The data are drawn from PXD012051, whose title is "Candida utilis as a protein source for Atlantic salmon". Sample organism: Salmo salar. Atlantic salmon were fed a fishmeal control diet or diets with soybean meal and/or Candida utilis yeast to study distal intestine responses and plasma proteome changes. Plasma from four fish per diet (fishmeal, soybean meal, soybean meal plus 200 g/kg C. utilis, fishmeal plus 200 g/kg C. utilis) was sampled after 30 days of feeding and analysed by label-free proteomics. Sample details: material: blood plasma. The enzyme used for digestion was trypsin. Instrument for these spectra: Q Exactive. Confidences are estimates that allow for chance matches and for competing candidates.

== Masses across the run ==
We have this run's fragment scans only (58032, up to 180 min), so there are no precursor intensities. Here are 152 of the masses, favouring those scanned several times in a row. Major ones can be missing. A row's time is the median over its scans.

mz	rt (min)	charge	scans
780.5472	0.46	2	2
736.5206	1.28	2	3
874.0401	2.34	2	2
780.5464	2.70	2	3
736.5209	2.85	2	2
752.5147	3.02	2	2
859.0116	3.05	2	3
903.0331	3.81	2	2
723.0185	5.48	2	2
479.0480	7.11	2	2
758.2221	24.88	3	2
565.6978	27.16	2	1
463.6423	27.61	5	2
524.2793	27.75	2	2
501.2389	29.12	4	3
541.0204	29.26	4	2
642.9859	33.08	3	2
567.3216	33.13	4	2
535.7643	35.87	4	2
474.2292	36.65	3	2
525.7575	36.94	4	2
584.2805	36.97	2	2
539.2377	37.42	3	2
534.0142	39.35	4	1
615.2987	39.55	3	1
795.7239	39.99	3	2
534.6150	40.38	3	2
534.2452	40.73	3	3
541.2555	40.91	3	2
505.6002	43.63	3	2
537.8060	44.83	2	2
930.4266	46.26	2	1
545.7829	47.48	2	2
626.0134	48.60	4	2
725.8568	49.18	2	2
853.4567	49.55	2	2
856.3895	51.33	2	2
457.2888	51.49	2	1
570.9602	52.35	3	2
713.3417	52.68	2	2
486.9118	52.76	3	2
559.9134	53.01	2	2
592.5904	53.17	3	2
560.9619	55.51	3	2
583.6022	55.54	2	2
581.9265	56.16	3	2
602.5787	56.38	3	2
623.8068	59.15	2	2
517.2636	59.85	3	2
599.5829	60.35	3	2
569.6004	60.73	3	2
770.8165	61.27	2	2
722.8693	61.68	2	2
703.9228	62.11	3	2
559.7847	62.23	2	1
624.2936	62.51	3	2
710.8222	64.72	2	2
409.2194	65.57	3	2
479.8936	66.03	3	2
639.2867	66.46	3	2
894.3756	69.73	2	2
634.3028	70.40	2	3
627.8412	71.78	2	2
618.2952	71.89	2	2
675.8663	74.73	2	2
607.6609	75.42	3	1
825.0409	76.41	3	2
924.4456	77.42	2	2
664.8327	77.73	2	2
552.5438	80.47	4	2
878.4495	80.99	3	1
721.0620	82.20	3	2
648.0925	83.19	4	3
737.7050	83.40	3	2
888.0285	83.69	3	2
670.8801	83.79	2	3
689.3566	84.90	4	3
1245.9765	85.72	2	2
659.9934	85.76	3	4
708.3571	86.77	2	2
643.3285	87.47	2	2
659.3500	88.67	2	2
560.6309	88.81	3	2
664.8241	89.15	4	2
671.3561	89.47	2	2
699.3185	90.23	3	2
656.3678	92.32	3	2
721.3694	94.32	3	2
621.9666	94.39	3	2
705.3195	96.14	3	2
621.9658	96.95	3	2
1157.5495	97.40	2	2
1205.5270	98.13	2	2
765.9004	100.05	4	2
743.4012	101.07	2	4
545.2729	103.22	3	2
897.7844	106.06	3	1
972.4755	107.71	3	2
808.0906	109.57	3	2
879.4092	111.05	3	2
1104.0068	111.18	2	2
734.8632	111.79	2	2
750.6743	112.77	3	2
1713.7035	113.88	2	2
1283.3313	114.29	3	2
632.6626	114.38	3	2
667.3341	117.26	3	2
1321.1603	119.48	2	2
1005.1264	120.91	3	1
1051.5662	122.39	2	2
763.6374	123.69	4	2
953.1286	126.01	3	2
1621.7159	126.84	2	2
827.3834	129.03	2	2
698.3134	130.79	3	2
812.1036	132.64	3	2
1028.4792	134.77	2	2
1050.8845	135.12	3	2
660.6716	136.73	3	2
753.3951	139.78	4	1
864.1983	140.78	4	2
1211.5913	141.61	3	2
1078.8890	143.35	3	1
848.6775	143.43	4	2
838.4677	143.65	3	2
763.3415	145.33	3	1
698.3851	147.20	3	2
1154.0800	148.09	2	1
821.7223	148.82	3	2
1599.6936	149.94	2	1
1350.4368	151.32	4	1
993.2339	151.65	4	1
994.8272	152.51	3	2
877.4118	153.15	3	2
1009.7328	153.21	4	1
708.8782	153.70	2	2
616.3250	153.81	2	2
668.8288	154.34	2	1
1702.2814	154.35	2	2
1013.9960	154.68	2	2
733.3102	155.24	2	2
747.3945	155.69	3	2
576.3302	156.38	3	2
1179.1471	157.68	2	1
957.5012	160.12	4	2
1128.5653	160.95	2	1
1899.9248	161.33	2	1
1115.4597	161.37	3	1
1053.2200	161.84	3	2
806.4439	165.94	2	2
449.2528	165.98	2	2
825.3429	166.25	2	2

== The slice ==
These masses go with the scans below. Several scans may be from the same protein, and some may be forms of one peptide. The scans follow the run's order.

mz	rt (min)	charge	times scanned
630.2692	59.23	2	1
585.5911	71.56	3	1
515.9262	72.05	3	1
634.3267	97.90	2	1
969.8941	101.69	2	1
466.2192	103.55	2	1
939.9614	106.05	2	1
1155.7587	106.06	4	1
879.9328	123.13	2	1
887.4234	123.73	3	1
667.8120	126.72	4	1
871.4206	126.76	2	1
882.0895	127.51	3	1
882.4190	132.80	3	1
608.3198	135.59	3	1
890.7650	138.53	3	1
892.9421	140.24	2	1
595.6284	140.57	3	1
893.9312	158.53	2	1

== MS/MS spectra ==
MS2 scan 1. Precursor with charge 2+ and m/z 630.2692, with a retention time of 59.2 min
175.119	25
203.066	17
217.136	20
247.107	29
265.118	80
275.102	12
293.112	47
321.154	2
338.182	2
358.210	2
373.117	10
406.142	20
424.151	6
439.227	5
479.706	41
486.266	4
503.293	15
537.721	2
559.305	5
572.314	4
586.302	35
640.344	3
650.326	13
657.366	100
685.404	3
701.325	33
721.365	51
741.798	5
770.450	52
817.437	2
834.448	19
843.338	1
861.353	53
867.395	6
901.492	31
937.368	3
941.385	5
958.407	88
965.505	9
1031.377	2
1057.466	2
Ion assignments: 175.12: y1, 338.18: y2, 439.23: y3, 586.30: y4, 701.33: y5, 861.35: y6, 958.41: y7, 479.71: y7(2+), 1057.47: y8, 203.07: b2, 321.15: y2-17, 843.34: y6-18, 941.39: y7-17, 373.12: internal PC(cam)D
Candidate peptides:
1) SDVPC(cam)DFTYR (confidence 0.99)

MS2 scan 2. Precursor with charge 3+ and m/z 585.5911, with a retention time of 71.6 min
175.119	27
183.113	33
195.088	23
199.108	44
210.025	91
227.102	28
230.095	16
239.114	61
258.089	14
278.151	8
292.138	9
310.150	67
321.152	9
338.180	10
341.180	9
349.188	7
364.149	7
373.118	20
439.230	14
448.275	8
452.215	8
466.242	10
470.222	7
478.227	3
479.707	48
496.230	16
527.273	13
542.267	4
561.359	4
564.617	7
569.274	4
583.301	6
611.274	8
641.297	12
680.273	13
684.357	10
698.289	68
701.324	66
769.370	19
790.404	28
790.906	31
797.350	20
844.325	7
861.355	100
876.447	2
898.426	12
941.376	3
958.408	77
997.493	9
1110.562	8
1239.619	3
Compared with scan 1, the neutral mass is about 495.23 Da heavier. Recurring here: scan 1's y1, y2, y3, y5, y6, y7 and y7(2+). Moved by the same mass: that scan's b2 to 698.29 (b6 here).
Ion assignments: 175.12: y1, 338.18: y2, 439.23: y3, 701.32: y5, 861.36: y6, 958.41: y7, 479.71: y7(2+), 239.11: b2, 310.15: b3, 496.23: b4, 698.29: b6, 797.35: b7, 321.15: y2-17, 569.27: y4-17, 844.33: y6-17, 941.38: y7-17, 680.27: b6-18, 230.10: internal PC(cam)-28, 258.09: internal PC(cam), 364.15: internal DFT, 373.12: internal PC(cam)D
Candidate peptides:
1) THAWSDVPC(cam)DFTYR (confidence 0.99)

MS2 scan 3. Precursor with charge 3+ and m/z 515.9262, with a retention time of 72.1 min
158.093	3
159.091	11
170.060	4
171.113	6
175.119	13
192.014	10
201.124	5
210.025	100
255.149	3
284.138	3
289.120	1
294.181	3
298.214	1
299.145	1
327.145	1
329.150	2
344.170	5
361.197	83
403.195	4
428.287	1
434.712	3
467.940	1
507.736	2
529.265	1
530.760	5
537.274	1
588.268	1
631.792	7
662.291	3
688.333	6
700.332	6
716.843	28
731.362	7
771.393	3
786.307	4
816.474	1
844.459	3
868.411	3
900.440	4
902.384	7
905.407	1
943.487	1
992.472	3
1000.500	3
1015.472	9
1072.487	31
Ion assignments: 175.12: y1, 361.20: y2, 662.29: y5, 530.76: y8(2+), 588.27: y9(2+), 631.79: y10(2+), 688.33: y11(2+), 716.84: y12(2+), 171.11: b2, 771.39: b7, 158.09: y1-17, 344.17: y2-17, 201.12: internal LS, 159.09: immonium W
Candidate peptides:
1) IGLSDRELEGDWR (confidence 0.99)

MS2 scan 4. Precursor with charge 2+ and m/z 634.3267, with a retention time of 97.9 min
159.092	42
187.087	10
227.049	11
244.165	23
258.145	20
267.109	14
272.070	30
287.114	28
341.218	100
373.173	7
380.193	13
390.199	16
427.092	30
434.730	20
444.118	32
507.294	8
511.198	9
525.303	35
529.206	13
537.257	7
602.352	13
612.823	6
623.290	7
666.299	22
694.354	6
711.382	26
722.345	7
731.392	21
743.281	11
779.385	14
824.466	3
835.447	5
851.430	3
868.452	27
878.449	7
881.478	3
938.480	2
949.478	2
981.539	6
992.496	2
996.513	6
Ion assignments: 390.20: y3, 602.35: y5, 731.39: y6, 868.45: y7, 434.73: y7(2+), 981.54: y8, 287.11: b2, 537.26: b4, 666.30: b5, 779.39: b6, 878.45: b7, 992.50: b8, 258.15: y2-18, 373.17: y3-17, 851.43: y7-17, 380.19: internal LHE, 159.09: immonium W
Candidate peptides:
1) (carb)-GWLHELVNEK (confidence 0.80)

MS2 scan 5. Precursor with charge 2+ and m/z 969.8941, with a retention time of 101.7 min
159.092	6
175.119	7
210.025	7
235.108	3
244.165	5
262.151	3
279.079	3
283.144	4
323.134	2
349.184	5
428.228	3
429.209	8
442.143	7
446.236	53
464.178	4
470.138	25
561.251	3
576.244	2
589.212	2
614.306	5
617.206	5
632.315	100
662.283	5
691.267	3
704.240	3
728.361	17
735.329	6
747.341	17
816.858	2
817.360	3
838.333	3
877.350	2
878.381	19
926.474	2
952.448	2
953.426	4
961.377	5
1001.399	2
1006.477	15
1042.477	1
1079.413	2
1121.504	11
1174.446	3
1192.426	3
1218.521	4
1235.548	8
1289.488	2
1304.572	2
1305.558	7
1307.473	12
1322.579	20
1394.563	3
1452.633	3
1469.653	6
Ion assignments: 175.12: y1, 262.15: y2, 349.18: y3, 446.24: y4, 632.32: y5, 747.34: y6, 878.38: y7, 1006.48: y8, 1121.50: y9, 561.25: y9(2+), 1235.55: y10, 1322.58: y11, 1469.65: y12, 735.33: y12(2+), 816.86: y13(2+), 470.14: b3, 617.21: b4, 704.24: b5, 1307.47: b10, 428.23: y4-18, 429.21: y4-17, 614.31: y5-18, 1218.52: y10-17, 1304.57: y11-18, 1305.56: y11-17, 1452.63: y12-17, 279.08: a2, 442.14: a3, 589.21: a4, 961.38: p-17(2+), 235.11: internal FS, 464.18: internal FSND, 159.09: immonium W, 817.36: y13(2+) iso1
Candidate peptides:
1) C(pyrocam)YYFSNDKMDWPSSR (confidence 0.75)

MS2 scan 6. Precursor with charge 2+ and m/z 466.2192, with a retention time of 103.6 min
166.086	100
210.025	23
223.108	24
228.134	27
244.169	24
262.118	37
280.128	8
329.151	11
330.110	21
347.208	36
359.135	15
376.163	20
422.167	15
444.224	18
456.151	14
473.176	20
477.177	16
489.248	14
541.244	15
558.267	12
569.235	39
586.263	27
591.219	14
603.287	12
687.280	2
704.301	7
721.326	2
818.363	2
Ion assignments: 166.09: y1, 329.15: y2, 704.30: y5, 228.13: b3, 489.25: b5, 603.29: b6, 687.28: y5-17, 586.26: b6-17, 262.12: internal GGF, 376.16: internal FNN
Candidate peptides:
1) IGGFNNYF (confidence 0.95)

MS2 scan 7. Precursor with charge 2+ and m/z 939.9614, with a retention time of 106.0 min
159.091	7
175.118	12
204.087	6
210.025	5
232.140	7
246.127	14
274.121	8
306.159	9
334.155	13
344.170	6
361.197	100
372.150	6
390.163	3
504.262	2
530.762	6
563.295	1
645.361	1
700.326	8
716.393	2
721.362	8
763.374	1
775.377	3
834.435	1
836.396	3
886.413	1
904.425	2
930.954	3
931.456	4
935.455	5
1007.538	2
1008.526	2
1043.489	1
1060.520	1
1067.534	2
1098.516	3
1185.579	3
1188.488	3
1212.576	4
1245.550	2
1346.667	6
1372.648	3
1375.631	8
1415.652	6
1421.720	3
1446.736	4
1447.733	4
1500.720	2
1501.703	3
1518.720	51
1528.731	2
Against scan 3, the neutral mass is about 333.15 Da heavier. Recurring here: scan 3's y1, y2 and y8(2+). Moved by the same mass: scan 3's b2 to 504.26 (b4 here).
Ion assignments: 175.12: y1, 361.20: y2, 775.38: y6, 904.43: y7, 1060.52: y8, 530.76: y8(2+), 334.16: b2, 504.26: b4, 1346.67: b11, 1518.72: b13, 344.17: y2-17, 886.41: y7-18, 1043.49: y8-17, 1245.55: y10-17, 1415.65: y12-17, 1528.73: y13-17, 1500.72: b13-18, 1501.70: b13-17, 306.16: a2, 930.95: p-18(2+), 931.46: p-17(2+), 159.09: immonium W
Candidate peptides:
1) FWIGLSDRELEGDWR (confidence 0.99)

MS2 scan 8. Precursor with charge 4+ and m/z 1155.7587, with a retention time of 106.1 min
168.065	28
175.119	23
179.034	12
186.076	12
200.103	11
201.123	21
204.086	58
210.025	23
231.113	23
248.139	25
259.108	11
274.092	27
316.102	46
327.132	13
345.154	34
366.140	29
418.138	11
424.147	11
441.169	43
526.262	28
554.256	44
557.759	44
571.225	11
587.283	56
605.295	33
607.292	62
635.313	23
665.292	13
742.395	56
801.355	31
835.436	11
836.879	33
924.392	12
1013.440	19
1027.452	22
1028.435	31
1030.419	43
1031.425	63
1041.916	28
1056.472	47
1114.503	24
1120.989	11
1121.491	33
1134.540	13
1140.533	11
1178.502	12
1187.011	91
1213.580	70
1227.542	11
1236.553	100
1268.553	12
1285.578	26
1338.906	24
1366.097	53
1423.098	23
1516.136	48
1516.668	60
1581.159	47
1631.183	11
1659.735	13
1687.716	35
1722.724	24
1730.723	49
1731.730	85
Ion assignments: 175.12: y1, 742.40: y5, 248.14: y5(3+), 1114.50: y8, 557.76: y8(2+), 1213.58: y9, 607.29: y9(2+), 801.36: y12(2+), 836.88: y13(2+), 1056.47: y17(2+), 1120.99: y18(2+), 1285.58: y21(2+), 1423.10: y23(2+), 1516.14: y25(2+), 1730.72: y30(2+), 605.30: b5, 259.11: b2-17, 345.15: b3-18, 587.28: b5-18, 1027.45: b9-18, 1028.44: b9-17, 1140.53: b10-18, 1227.54: b11-18, 327.13: internal PDN, 441.17: internal PDNN, 554.26: internal PDNNI, 1121.49: y18(2+) iso1
Candidate peptides:
1) QFSLEPDNNISGGVEGEDC(cam)VVMESNTHAWSDVPC(cam)DFTYRR with an M+2 precursor (confidence 0.85)

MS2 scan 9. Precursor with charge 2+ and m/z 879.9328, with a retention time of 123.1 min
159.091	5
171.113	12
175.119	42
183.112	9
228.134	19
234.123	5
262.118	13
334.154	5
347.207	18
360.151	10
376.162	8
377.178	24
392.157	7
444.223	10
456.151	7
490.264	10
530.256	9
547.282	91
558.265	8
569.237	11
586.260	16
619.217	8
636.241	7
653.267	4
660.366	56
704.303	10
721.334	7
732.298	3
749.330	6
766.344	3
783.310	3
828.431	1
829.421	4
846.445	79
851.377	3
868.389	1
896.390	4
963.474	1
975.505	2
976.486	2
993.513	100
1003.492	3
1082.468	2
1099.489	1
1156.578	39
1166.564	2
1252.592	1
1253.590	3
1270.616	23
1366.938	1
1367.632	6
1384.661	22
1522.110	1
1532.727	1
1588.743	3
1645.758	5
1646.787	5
Against scan 6, this peptide measures about 827.43 Da heavier. The peaks in common include that scan's b3. Moved by the same mass: that scan's y1 to 993.51 (y8 here), y2 to 1156.58 (y9 here).
Ion assignments: 175.12: y1, 377.18: y3, 490.26: y4, 547.28: y5, 660.37: y6, 846.45: y7, 993.51: y8, 1156.58: y9, 1270.62: y10, 1384.66: y11, 1588.74: y13, 1645.76: y14, 171.11: b2, 228.13: b3, 766.34: b7, 1099.49: b9, 360.15: y3-17, 530.26: y5-17, 828.43: y7-18, 829.42: y7-17, 975.51: y8-18, 976.49: y8-17, 1253.59: y10-17, 1367.63: y11-17, 586.26: b6-17, 749.33: b7-17, 896.39: b8-17, 1082.47: b9-17, 234.12: internal FN-28, 262.12: internal FN, 334.15: internal FW, 376.16: internal FNN, 392.16: internal NNY, 159.09: immonium W
Candidate peptides:
1) IGGFNNYFWIGLSDR (confidence 0.99)

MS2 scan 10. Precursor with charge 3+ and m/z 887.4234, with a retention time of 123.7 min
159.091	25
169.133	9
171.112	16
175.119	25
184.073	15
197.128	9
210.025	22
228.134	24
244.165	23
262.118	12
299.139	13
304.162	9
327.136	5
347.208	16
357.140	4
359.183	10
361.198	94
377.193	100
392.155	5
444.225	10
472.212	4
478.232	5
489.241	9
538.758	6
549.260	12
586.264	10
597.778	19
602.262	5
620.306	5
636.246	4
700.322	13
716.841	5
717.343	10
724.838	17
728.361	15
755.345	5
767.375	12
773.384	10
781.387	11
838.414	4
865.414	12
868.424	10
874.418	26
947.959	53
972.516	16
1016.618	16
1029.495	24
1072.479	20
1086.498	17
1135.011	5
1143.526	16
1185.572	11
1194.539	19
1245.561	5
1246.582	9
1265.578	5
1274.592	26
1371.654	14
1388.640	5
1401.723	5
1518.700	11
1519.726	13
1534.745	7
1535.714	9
Compared with scan 9, the neutral mass is about 901.40 Da heavier. The peaks in common include that scan's b2, b3 and y1.
Ion assignments: 175.12: y1, 377.19: y2, 538.76: y8(2+), 724.84: y12(2+), 781.39: y13(2+), 874.42: y14(2+), 947.96: y15(2+), 1029.50: y16(2+), 1086.50: y17(2+), 1143.53: y18(2+), 1245.56: y20(2+), 171.11: b2, 228.13: b3, 489.24: b5, 359.18: y2-18, 865.41: y14-18(2+), 1135.01: y18-17(2+), 1265.58: y21-17(2+), 472.21: b5-17, 586.26: b6-17, 262.12: internal FN, 392.16: internal NNY, 159.09: immonium W
Candidate peptides:
1) IGGFNNYFWIGLSDRELEGDW(ox)R (confidence 0.65)

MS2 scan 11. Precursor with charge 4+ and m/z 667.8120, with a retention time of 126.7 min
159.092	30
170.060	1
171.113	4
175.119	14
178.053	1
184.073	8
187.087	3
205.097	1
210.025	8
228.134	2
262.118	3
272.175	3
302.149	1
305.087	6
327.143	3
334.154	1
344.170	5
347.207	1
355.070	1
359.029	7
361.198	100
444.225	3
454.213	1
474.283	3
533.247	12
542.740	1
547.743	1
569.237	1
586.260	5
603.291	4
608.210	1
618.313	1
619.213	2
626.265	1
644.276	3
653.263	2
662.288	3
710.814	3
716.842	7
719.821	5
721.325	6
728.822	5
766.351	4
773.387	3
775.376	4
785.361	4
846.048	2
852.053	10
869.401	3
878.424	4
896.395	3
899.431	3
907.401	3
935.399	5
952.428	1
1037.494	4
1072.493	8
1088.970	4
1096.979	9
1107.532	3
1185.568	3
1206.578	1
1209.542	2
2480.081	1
Relative to scan 7, this peptide measures about 789.31 Da heavier. The peaks in common include scan 7's y1, y2 and y6.
Ion assignments: 175.12: y1, 361.20: y2, 533.25: y4, 662.29: y5, 775.38: y6, 542.74: y8(2+), 728.82: y12(2+), 785.36: y13(2+), 171.11: b2, 228.13: b3, 603.29: b6, 766.35: b7, 344.17: y2-17, 644.28: y5-18, 719.82: y12-18(2+), 869.40: y14-18(2+), 2480.08: y20-18, 586.26: b6-17, 896.40: b8-17, 205.10: internal GF, 262.12: internal FN, 334.15: internal FW, 159.09: immonium W
Candidate peptides:
1) IGGFNNYFWIGLSDRELEGDWR + an aluminium ion in place of three protons (+23.958 Da) (site open) (confidence 0.90)

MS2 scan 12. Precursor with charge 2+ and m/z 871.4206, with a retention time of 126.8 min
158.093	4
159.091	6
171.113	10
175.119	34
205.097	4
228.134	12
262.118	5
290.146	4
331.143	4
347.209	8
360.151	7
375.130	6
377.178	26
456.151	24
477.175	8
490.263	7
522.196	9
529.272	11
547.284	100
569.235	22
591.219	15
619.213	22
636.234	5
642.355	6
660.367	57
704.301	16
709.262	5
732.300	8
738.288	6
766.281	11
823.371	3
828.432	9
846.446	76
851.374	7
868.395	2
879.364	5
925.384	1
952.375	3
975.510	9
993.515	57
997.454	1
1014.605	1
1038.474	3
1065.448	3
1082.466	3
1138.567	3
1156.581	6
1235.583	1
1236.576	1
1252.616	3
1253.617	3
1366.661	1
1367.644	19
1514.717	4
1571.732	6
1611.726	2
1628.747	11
Against scan 9, the neutral mass is about 17.02 Da lighter. The peaks in common include scan 9's y1, y3, y4, y5, y6, y7, y8 and y9. Moved by the same mass: that scan's b9 to 1082.47, y11 to 1367.64, y13 to 1571.73, y14 to 1628.75.
Ion assignments: 175.12: y1, 290.15: y2, 377.18: y3, 490.26: y4, 547.28: y5, 660.37: y6, 846.45: y7, 993.52: y8, 1156.58: y9, 1367.64: y11, 1514.72: y12, 1571.73: y13, 1628.75: y14, 171.11: b2, 228.13: b3, 1082.47: b9, 158.09: y1-17, 360.15: y3-17, 529.27: y5-18, 642.36: y6-18, 828.43: y7-18, 975.51: y8-18, 1138.57: y9-18, 1235.58: y10-18, 1236.58: y10-17, 1611.73: y14-17, 569.24: b6-17, 732.30: b7-17, 879.36: b8-17, 1065.45: b9-17, 205.10: internal GF, 262.12: internal FN, 375.13: internal NN(-nh3)Y, 522.20: internal FNN(-nh3)Y, 159.09: immonium W
Candidate peptides:
1) IGGFNN(-nh3)YFWIGLSDR (confidence 0.65)
2) IGGFN(-nh3)NYFWIGLSDR (confidence 0.10)
These differ only in where the modification sits.

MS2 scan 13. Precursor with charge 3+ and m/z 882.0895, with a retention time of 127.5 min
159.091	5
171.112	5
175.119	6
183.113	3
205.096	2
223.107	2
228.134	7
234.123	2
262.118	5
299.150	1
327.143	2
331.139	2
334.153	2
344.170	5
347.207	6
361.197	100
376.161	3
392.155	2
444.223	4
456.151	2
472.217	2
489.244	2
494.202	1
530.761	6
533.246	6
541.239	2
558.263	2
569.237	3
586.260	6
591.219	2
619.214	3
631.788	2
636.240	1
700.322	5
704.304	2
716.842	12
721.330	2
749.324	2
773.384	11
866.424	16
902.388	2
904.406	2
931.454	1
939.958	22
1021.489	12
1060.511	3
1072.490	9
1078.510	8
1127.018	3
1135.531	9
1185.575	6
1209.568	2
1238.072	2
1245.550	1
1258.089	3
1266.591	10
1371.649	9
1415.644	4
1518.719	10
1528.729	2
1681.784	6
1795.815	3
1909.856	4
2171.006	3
Relative to scan 11, this peptide measures about 23.97 Da lighter. Shared peaks include scan 11's b2, b3, y1, y2 and y4. Moved by the same mass, divided by the ion's charge: scan 11's y8(2+) to 530.76, y12(2+) to 716.84, y13(2+) to 773.38.
Ion assignments: 175.12: y1, 361.20: y2, 533.25: y4, 904.41: y7, 1060.51: y8, 530.76: y8(2+), 631.79: y10(2+), 716.84: y12(2+), 773.38: y13(2+), 866.42: y14(2+), 939.96: y15(2+), 1021.49: y16(2+), 1078.51: y17(2+), 1135.53: y18(2+), 171.11: b2, 228.13: b3, 489.24: b5, 344.17: y2-17, 1245.55: y10-17, 1415.64: y12-17, 1528.73: y13-17, 1127.02: y18-17(2+), 472.22: b5-17, 586.26: b6-17, 749.32: b7-17, 205.10: internal GF, 234.12: internal FN-28, 262.12: internal FN, 334.15: internal FW, 376.16: internal FNN, 392.16: internal NNY, 159.09: immonium W
Candidate peptides:
1) IGGFNNYFWIGLSDRELEGDWR (confidence 0.99)

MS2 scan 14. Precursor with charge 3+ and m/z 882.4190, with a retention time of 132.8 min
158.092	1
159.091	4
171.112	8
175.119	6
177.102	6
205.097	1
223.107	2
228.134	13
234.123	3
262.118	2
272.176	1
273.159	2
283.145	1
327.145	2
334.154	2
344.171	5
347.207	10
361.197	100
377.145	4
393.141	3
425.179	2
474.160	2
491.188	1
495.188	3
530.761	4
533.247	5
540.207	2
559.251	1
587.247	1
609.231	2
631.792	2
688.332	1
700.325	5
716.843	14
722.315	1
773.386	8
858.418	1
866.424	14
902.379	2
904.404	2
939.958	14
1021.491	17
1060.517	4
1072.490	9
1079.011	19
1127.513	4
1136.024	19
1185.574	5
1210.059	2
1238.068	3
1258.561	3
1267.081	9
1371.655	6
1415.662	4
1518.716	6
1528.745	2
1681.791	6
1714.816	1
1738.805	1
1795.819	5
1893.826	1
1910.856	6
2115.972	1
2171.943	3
Relative to scan 13, this peptide measures about 0.99 Da heavier. Recurring here: that scan's y8, y8(2+), y10(2+), y12(2+), y13(2+), y14(2+), y15(2+) and y16(2+). Moved by the same mass, divided by the ion's charge: scan 13's y17(2+) to 1079.01, y18(2+) to 1136.02.
Ion assignments: 175.12: y1, 361.20: y2, 533.25: y4, 1060.52: y8, 530.76: y8(2+), 631.79: y10(2+), 688.33: y11(2+), 716.84: y12(2+), 773.39: y13(2+), 866.42: y14(2+), 939.96: y15(2+), 1021.49: y16(2+), 1079.01: y17(2+), 1136.02: y18(2+), 1238.07: y20(2+), 171.11: b2, 228.13: b3, 158.09: y1-17, 344.17: y2-17, 1415.66: y12-17, 1528.75: y13-17, 1714.82: y14-17, 1127.51: y18-17(2+), 587.25: b6-17, 177.10: internal GF-28, 205.10: internal GF, 234.12: internal FN-28, 262.12: internal FN, 334.15: internal FW, 377.15: internal FNN(deam), 393.14: internal NN(deam)Y, 540.21: internal FNN(deam)Y, 159.09: immonium W
Candidate peptides:
1) IGGFNN(deam)YFWIGLSDRELEGDWR (confidence 0.95)

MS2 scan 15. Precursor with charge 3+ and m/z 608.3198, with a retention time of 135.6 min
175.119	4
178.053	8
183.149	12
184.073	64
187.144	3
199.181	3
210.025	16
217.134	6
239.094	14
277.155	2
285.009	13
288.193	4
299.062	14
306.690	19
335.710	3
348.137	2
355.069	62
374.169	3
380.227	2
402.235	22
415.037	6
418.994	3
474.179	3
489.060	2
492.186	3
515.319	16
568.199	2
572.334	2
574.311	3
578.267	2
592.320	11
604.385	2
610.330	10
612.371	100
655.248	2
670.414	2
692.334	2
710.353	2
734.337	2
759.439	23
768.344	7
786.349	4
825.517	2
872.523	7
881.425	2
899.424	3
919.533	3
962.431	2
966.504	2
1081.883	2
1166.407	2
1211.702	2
Ion assignments: none
Candidate peptides: not identified

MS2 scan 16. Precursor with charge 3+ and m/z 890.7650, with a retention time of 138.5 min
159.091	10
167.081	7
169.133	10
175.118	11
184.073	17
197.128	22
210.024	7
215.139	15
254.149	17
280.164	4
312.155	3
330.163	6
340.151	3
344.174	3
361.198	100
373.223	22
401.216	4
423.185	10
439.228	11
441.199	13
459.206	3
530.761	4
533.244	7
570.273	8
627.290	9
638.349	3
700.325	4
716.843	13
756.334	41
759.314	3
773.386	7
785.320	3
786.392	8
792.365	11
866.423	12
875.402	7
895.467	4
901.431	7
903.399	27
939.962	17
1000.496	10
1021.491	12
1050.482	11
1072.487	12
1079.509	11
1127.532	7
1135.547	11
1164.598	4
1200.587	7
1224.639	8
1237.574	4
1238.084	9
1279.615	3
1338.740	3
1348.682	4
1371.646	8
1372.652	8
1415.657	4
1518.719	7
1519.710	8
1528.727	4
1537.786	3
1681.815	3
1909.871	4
Compared with scan 13, the neutral mass is about 26.03 Da heavier. The peaks in common include scan 13's y2, y4, y8(2+), y12(2+), y13(2+), y14(2+), y15(2+) and y16(2+).
Ion assignments: 175.12: y1, 361.20: y2, 533.24: y4, 530.76: y8(2+), 716.84: y12(2+), 773.39: y13(2+), 866.42: y14(2+), 939.96: y15(2+), 1021.49: y16(2+), 1237.57: y20(2+), 197.13: b2, 254.15: b3, 401.22: b4, 792.37: b7, 344.17: y2-17, 1415.66: y12-17, 1528.73: y13-17, 169.13: a2, 373.22: a4, 159.09: immonium W, 1238.08: y20(2+) iso1
Candidate peptides:
1) (+26)-IGGFNNYFWIGLSDRELEGDWR (confidence 0.85)

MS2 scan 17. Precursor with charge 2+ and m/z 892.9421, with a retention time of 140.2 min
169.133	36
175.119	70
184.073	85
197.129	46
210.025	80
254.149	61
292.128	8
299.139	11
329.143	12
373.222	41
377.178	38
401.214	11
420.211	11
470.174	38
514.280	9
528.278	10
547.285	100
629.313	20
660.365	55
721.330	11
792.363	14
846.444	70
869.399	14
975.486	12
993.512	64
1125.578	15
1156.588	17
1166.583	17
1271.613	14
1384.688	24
Compared with scan 9, the neutral mass is about 26.02 Da heavier. Shared peaks include scan 9's y1, y3, y5, y6, y7, y8, y9 and y11. Shifted by that mass: that scan's b2 to 197.13, b3 to 254.15, b7 to 792.36.
Ion assignments: 175.12: y1, 377.18: y3, 547.29: y5, 660.37: y6, 846.44: y7, 993.51: y8, 1156.59: y9, 1384.69: y11, 197.13: b2, 254.15: b3, 401.21: b4, 629.31: b6, 792.36: b7, 975.49: y8-18, 169.13: a2, 373.22: a4
Candidate peptides:
1) (+26)-IGGFNNYFWIGLSDR (confidence 0.90)

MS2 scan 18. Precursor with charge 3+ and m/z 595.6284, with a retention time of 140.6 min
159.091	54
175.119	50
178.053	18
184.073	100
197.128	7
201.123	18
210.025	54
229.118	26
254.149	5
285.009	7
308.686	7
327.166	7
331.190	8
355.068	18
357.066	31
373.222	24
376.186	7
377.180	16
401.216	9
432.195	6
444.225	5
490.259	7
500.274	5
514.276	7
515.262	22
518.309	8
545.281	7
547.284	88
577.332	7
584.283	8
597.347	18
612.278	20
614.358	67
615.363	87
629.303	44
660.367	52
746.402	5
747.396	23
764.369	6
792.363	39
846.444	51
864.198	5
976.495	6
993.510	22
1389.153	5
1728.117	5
The same neutral mass as scan 17, in a different charge state and at about the same time. The peaks in common include that scan's b6, b7, y1, y3, y5, y6, y7 and y8.
Ion assignments: 175.12: y1, 377.18: y3, 490.26: y4, 547.28: y5, 660.37: y6, 846.44: y7, 993.51: y8, 197.13: b2, 254.15: b3, 401.22: b4, 515.26: b5, 629.30: b6, 792.36: b7, 976.50: y8-17, 612.28: b6-17, 373.22: a4, 764.37: a7, 201.12: internal LS, 159.09: immonium W
Candidate peptides:
1) (+26)-IGGFNNYFWIGLSDR (confidence 0.85)

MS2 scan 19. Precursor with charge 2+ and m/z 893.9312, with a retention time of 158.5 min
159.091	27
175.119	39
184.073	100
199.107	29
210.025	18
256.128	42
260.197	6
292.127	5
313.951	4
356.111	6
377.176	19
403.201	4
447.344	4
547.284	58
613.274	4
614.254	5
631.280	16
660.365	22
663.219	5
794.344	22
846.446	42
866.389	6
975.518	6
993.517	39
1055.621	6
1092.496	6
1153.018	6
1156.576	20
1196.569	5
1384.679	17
Compared with scan 9, this peptide measures about 28.00 Da heavier. The peaks in common include scan 9's y1, y3, y5, y6, y7, y8, y9 and y11. Moved by the same mass: that scan's b2 to 199.11, b3 to 256.13, b7 to 794.34.
Ion assignments: 175.12: y1, 377.18: y3, 547.28: y5, 660.37: y6, 846.45: y7, 993.52: y8, 1156.58: y9, 1384.68: y11, 199.11: b2, 256.13: b3, 403.20: b4, 631.28: b6, 794.34: b7, 975.52: y8-18, 613.27: b6-18, 614.25: b6-17, 159.09: immonium W
Candidate peptides:
1) (fo)-IGGFNNYFWIGLSDR (confidence 0.90)

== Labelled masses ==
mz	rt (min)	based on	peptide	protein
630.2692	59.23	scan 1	SDVPC(cam)DFTYR	C type lectin receptor B isoform X1 (A0ABM3ERE1)
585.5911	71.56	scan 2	THAWSDVPC(cam)DFTYR	C type lectin receptor B isoform X1 (A0ABM3ERE1)
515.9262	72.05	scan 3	IGLSDRELEGDWR	C type lectin receptor B isoform X1 (A0ABM3ERE1)
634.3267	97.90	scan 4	(carb)-GWLHELVNEK (uncertain)	C type lectin receptor B isoform X1 (A0ABM3ERE1), if the peptide is right
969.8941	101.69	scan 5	C(pyrocam)YYFSNDKMDWPSSR (uncertain)	C type lectin receptor B isoform X1 (A0ABM3ERE1), if the peptide is right
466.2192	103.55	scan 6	IGGFNNYF	C type lectin receptor B isoform X1 (A0ABM3ERE1)
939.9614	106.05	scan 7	FWIGLSDRELEGDWR	C type lectin receptor B isoform X1 (A0ABM3ERE1)
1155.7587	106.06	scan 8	QFSLEPDNNISGGVEGEDC(cam)VVMESNTHAWSDVPC(cam)DFTYRR with an M+2 precursor	C type lectin receptor B isoform X1 (A0ABM3ERE1)
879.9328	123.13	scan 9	IGGFNNYFWIGLSDR	C type lectin receptor B isoform X1 (A0ABM3ERE1)
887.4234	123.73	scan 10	IGGFNNYFWIGLSDRELEGDW(ox)R (uncertain)	C type lectin receptor B isoform X1 (A0ABM3ERE1), if the peptide is right
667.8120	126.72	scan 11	IGGFNNYFWIGLSDRELEGDWR and an aluminium ion in place of three protons (+23.958 Da), position not fixed by the fragments	C type lectin receptor B isoform X1 (A0ABM3ERE1)
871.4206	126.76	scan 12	IGGFNN(-nh3)YFWIGLSDR (uncertain)	C type lectin receptor B isoform X1 (A0ABM3ERE1), if the peptide is right
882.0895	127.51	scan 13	IGGFNNYFWIGLSDRELEGDWR	C type lectin receptor B isoform X1 (A0ABM3ERE1)
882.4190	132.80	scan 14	IGGFNN(deam)YFWIGLSDRELEGDWR	C type lectin receptor B isoform X1 (A0ABM3ERE1)
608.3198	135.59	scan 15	unassigned	-
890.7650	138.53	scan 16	(+26)-IGGFNNYFWIGLSDRELEGDWR	C type lectin receptor B isoform X1 (A0ABM3ERE1)
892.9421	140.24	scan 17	(+26)-IGGFNNYFWIGLSDR	C type lectin receptor B isoform X1 (A0ABM3ERE1)
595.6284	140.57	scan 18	(+26)-IGGFNNYFWIGLSDR	C type lectin receptor B isoform X1 (A0ABM3ERE1)
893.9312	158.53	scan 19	(fo)-IGGFNNYFWIGLSDR	C type lectin receptor B isoform X1 (A0ABM3ERE1)

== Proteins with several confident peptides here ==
- Scans 1, 2, 3, 6, 7, 8, 9, 11, 13, 14, 16, 17, 18 and 19: 8 peptides of C type lectin receptor B isoform X1 (LOC100136447, A0ABM3ERE1). These scans cover residues 169-190 and 204-243 of its 255 residues. Scans 4, 5, 10 and 12 may belong here too.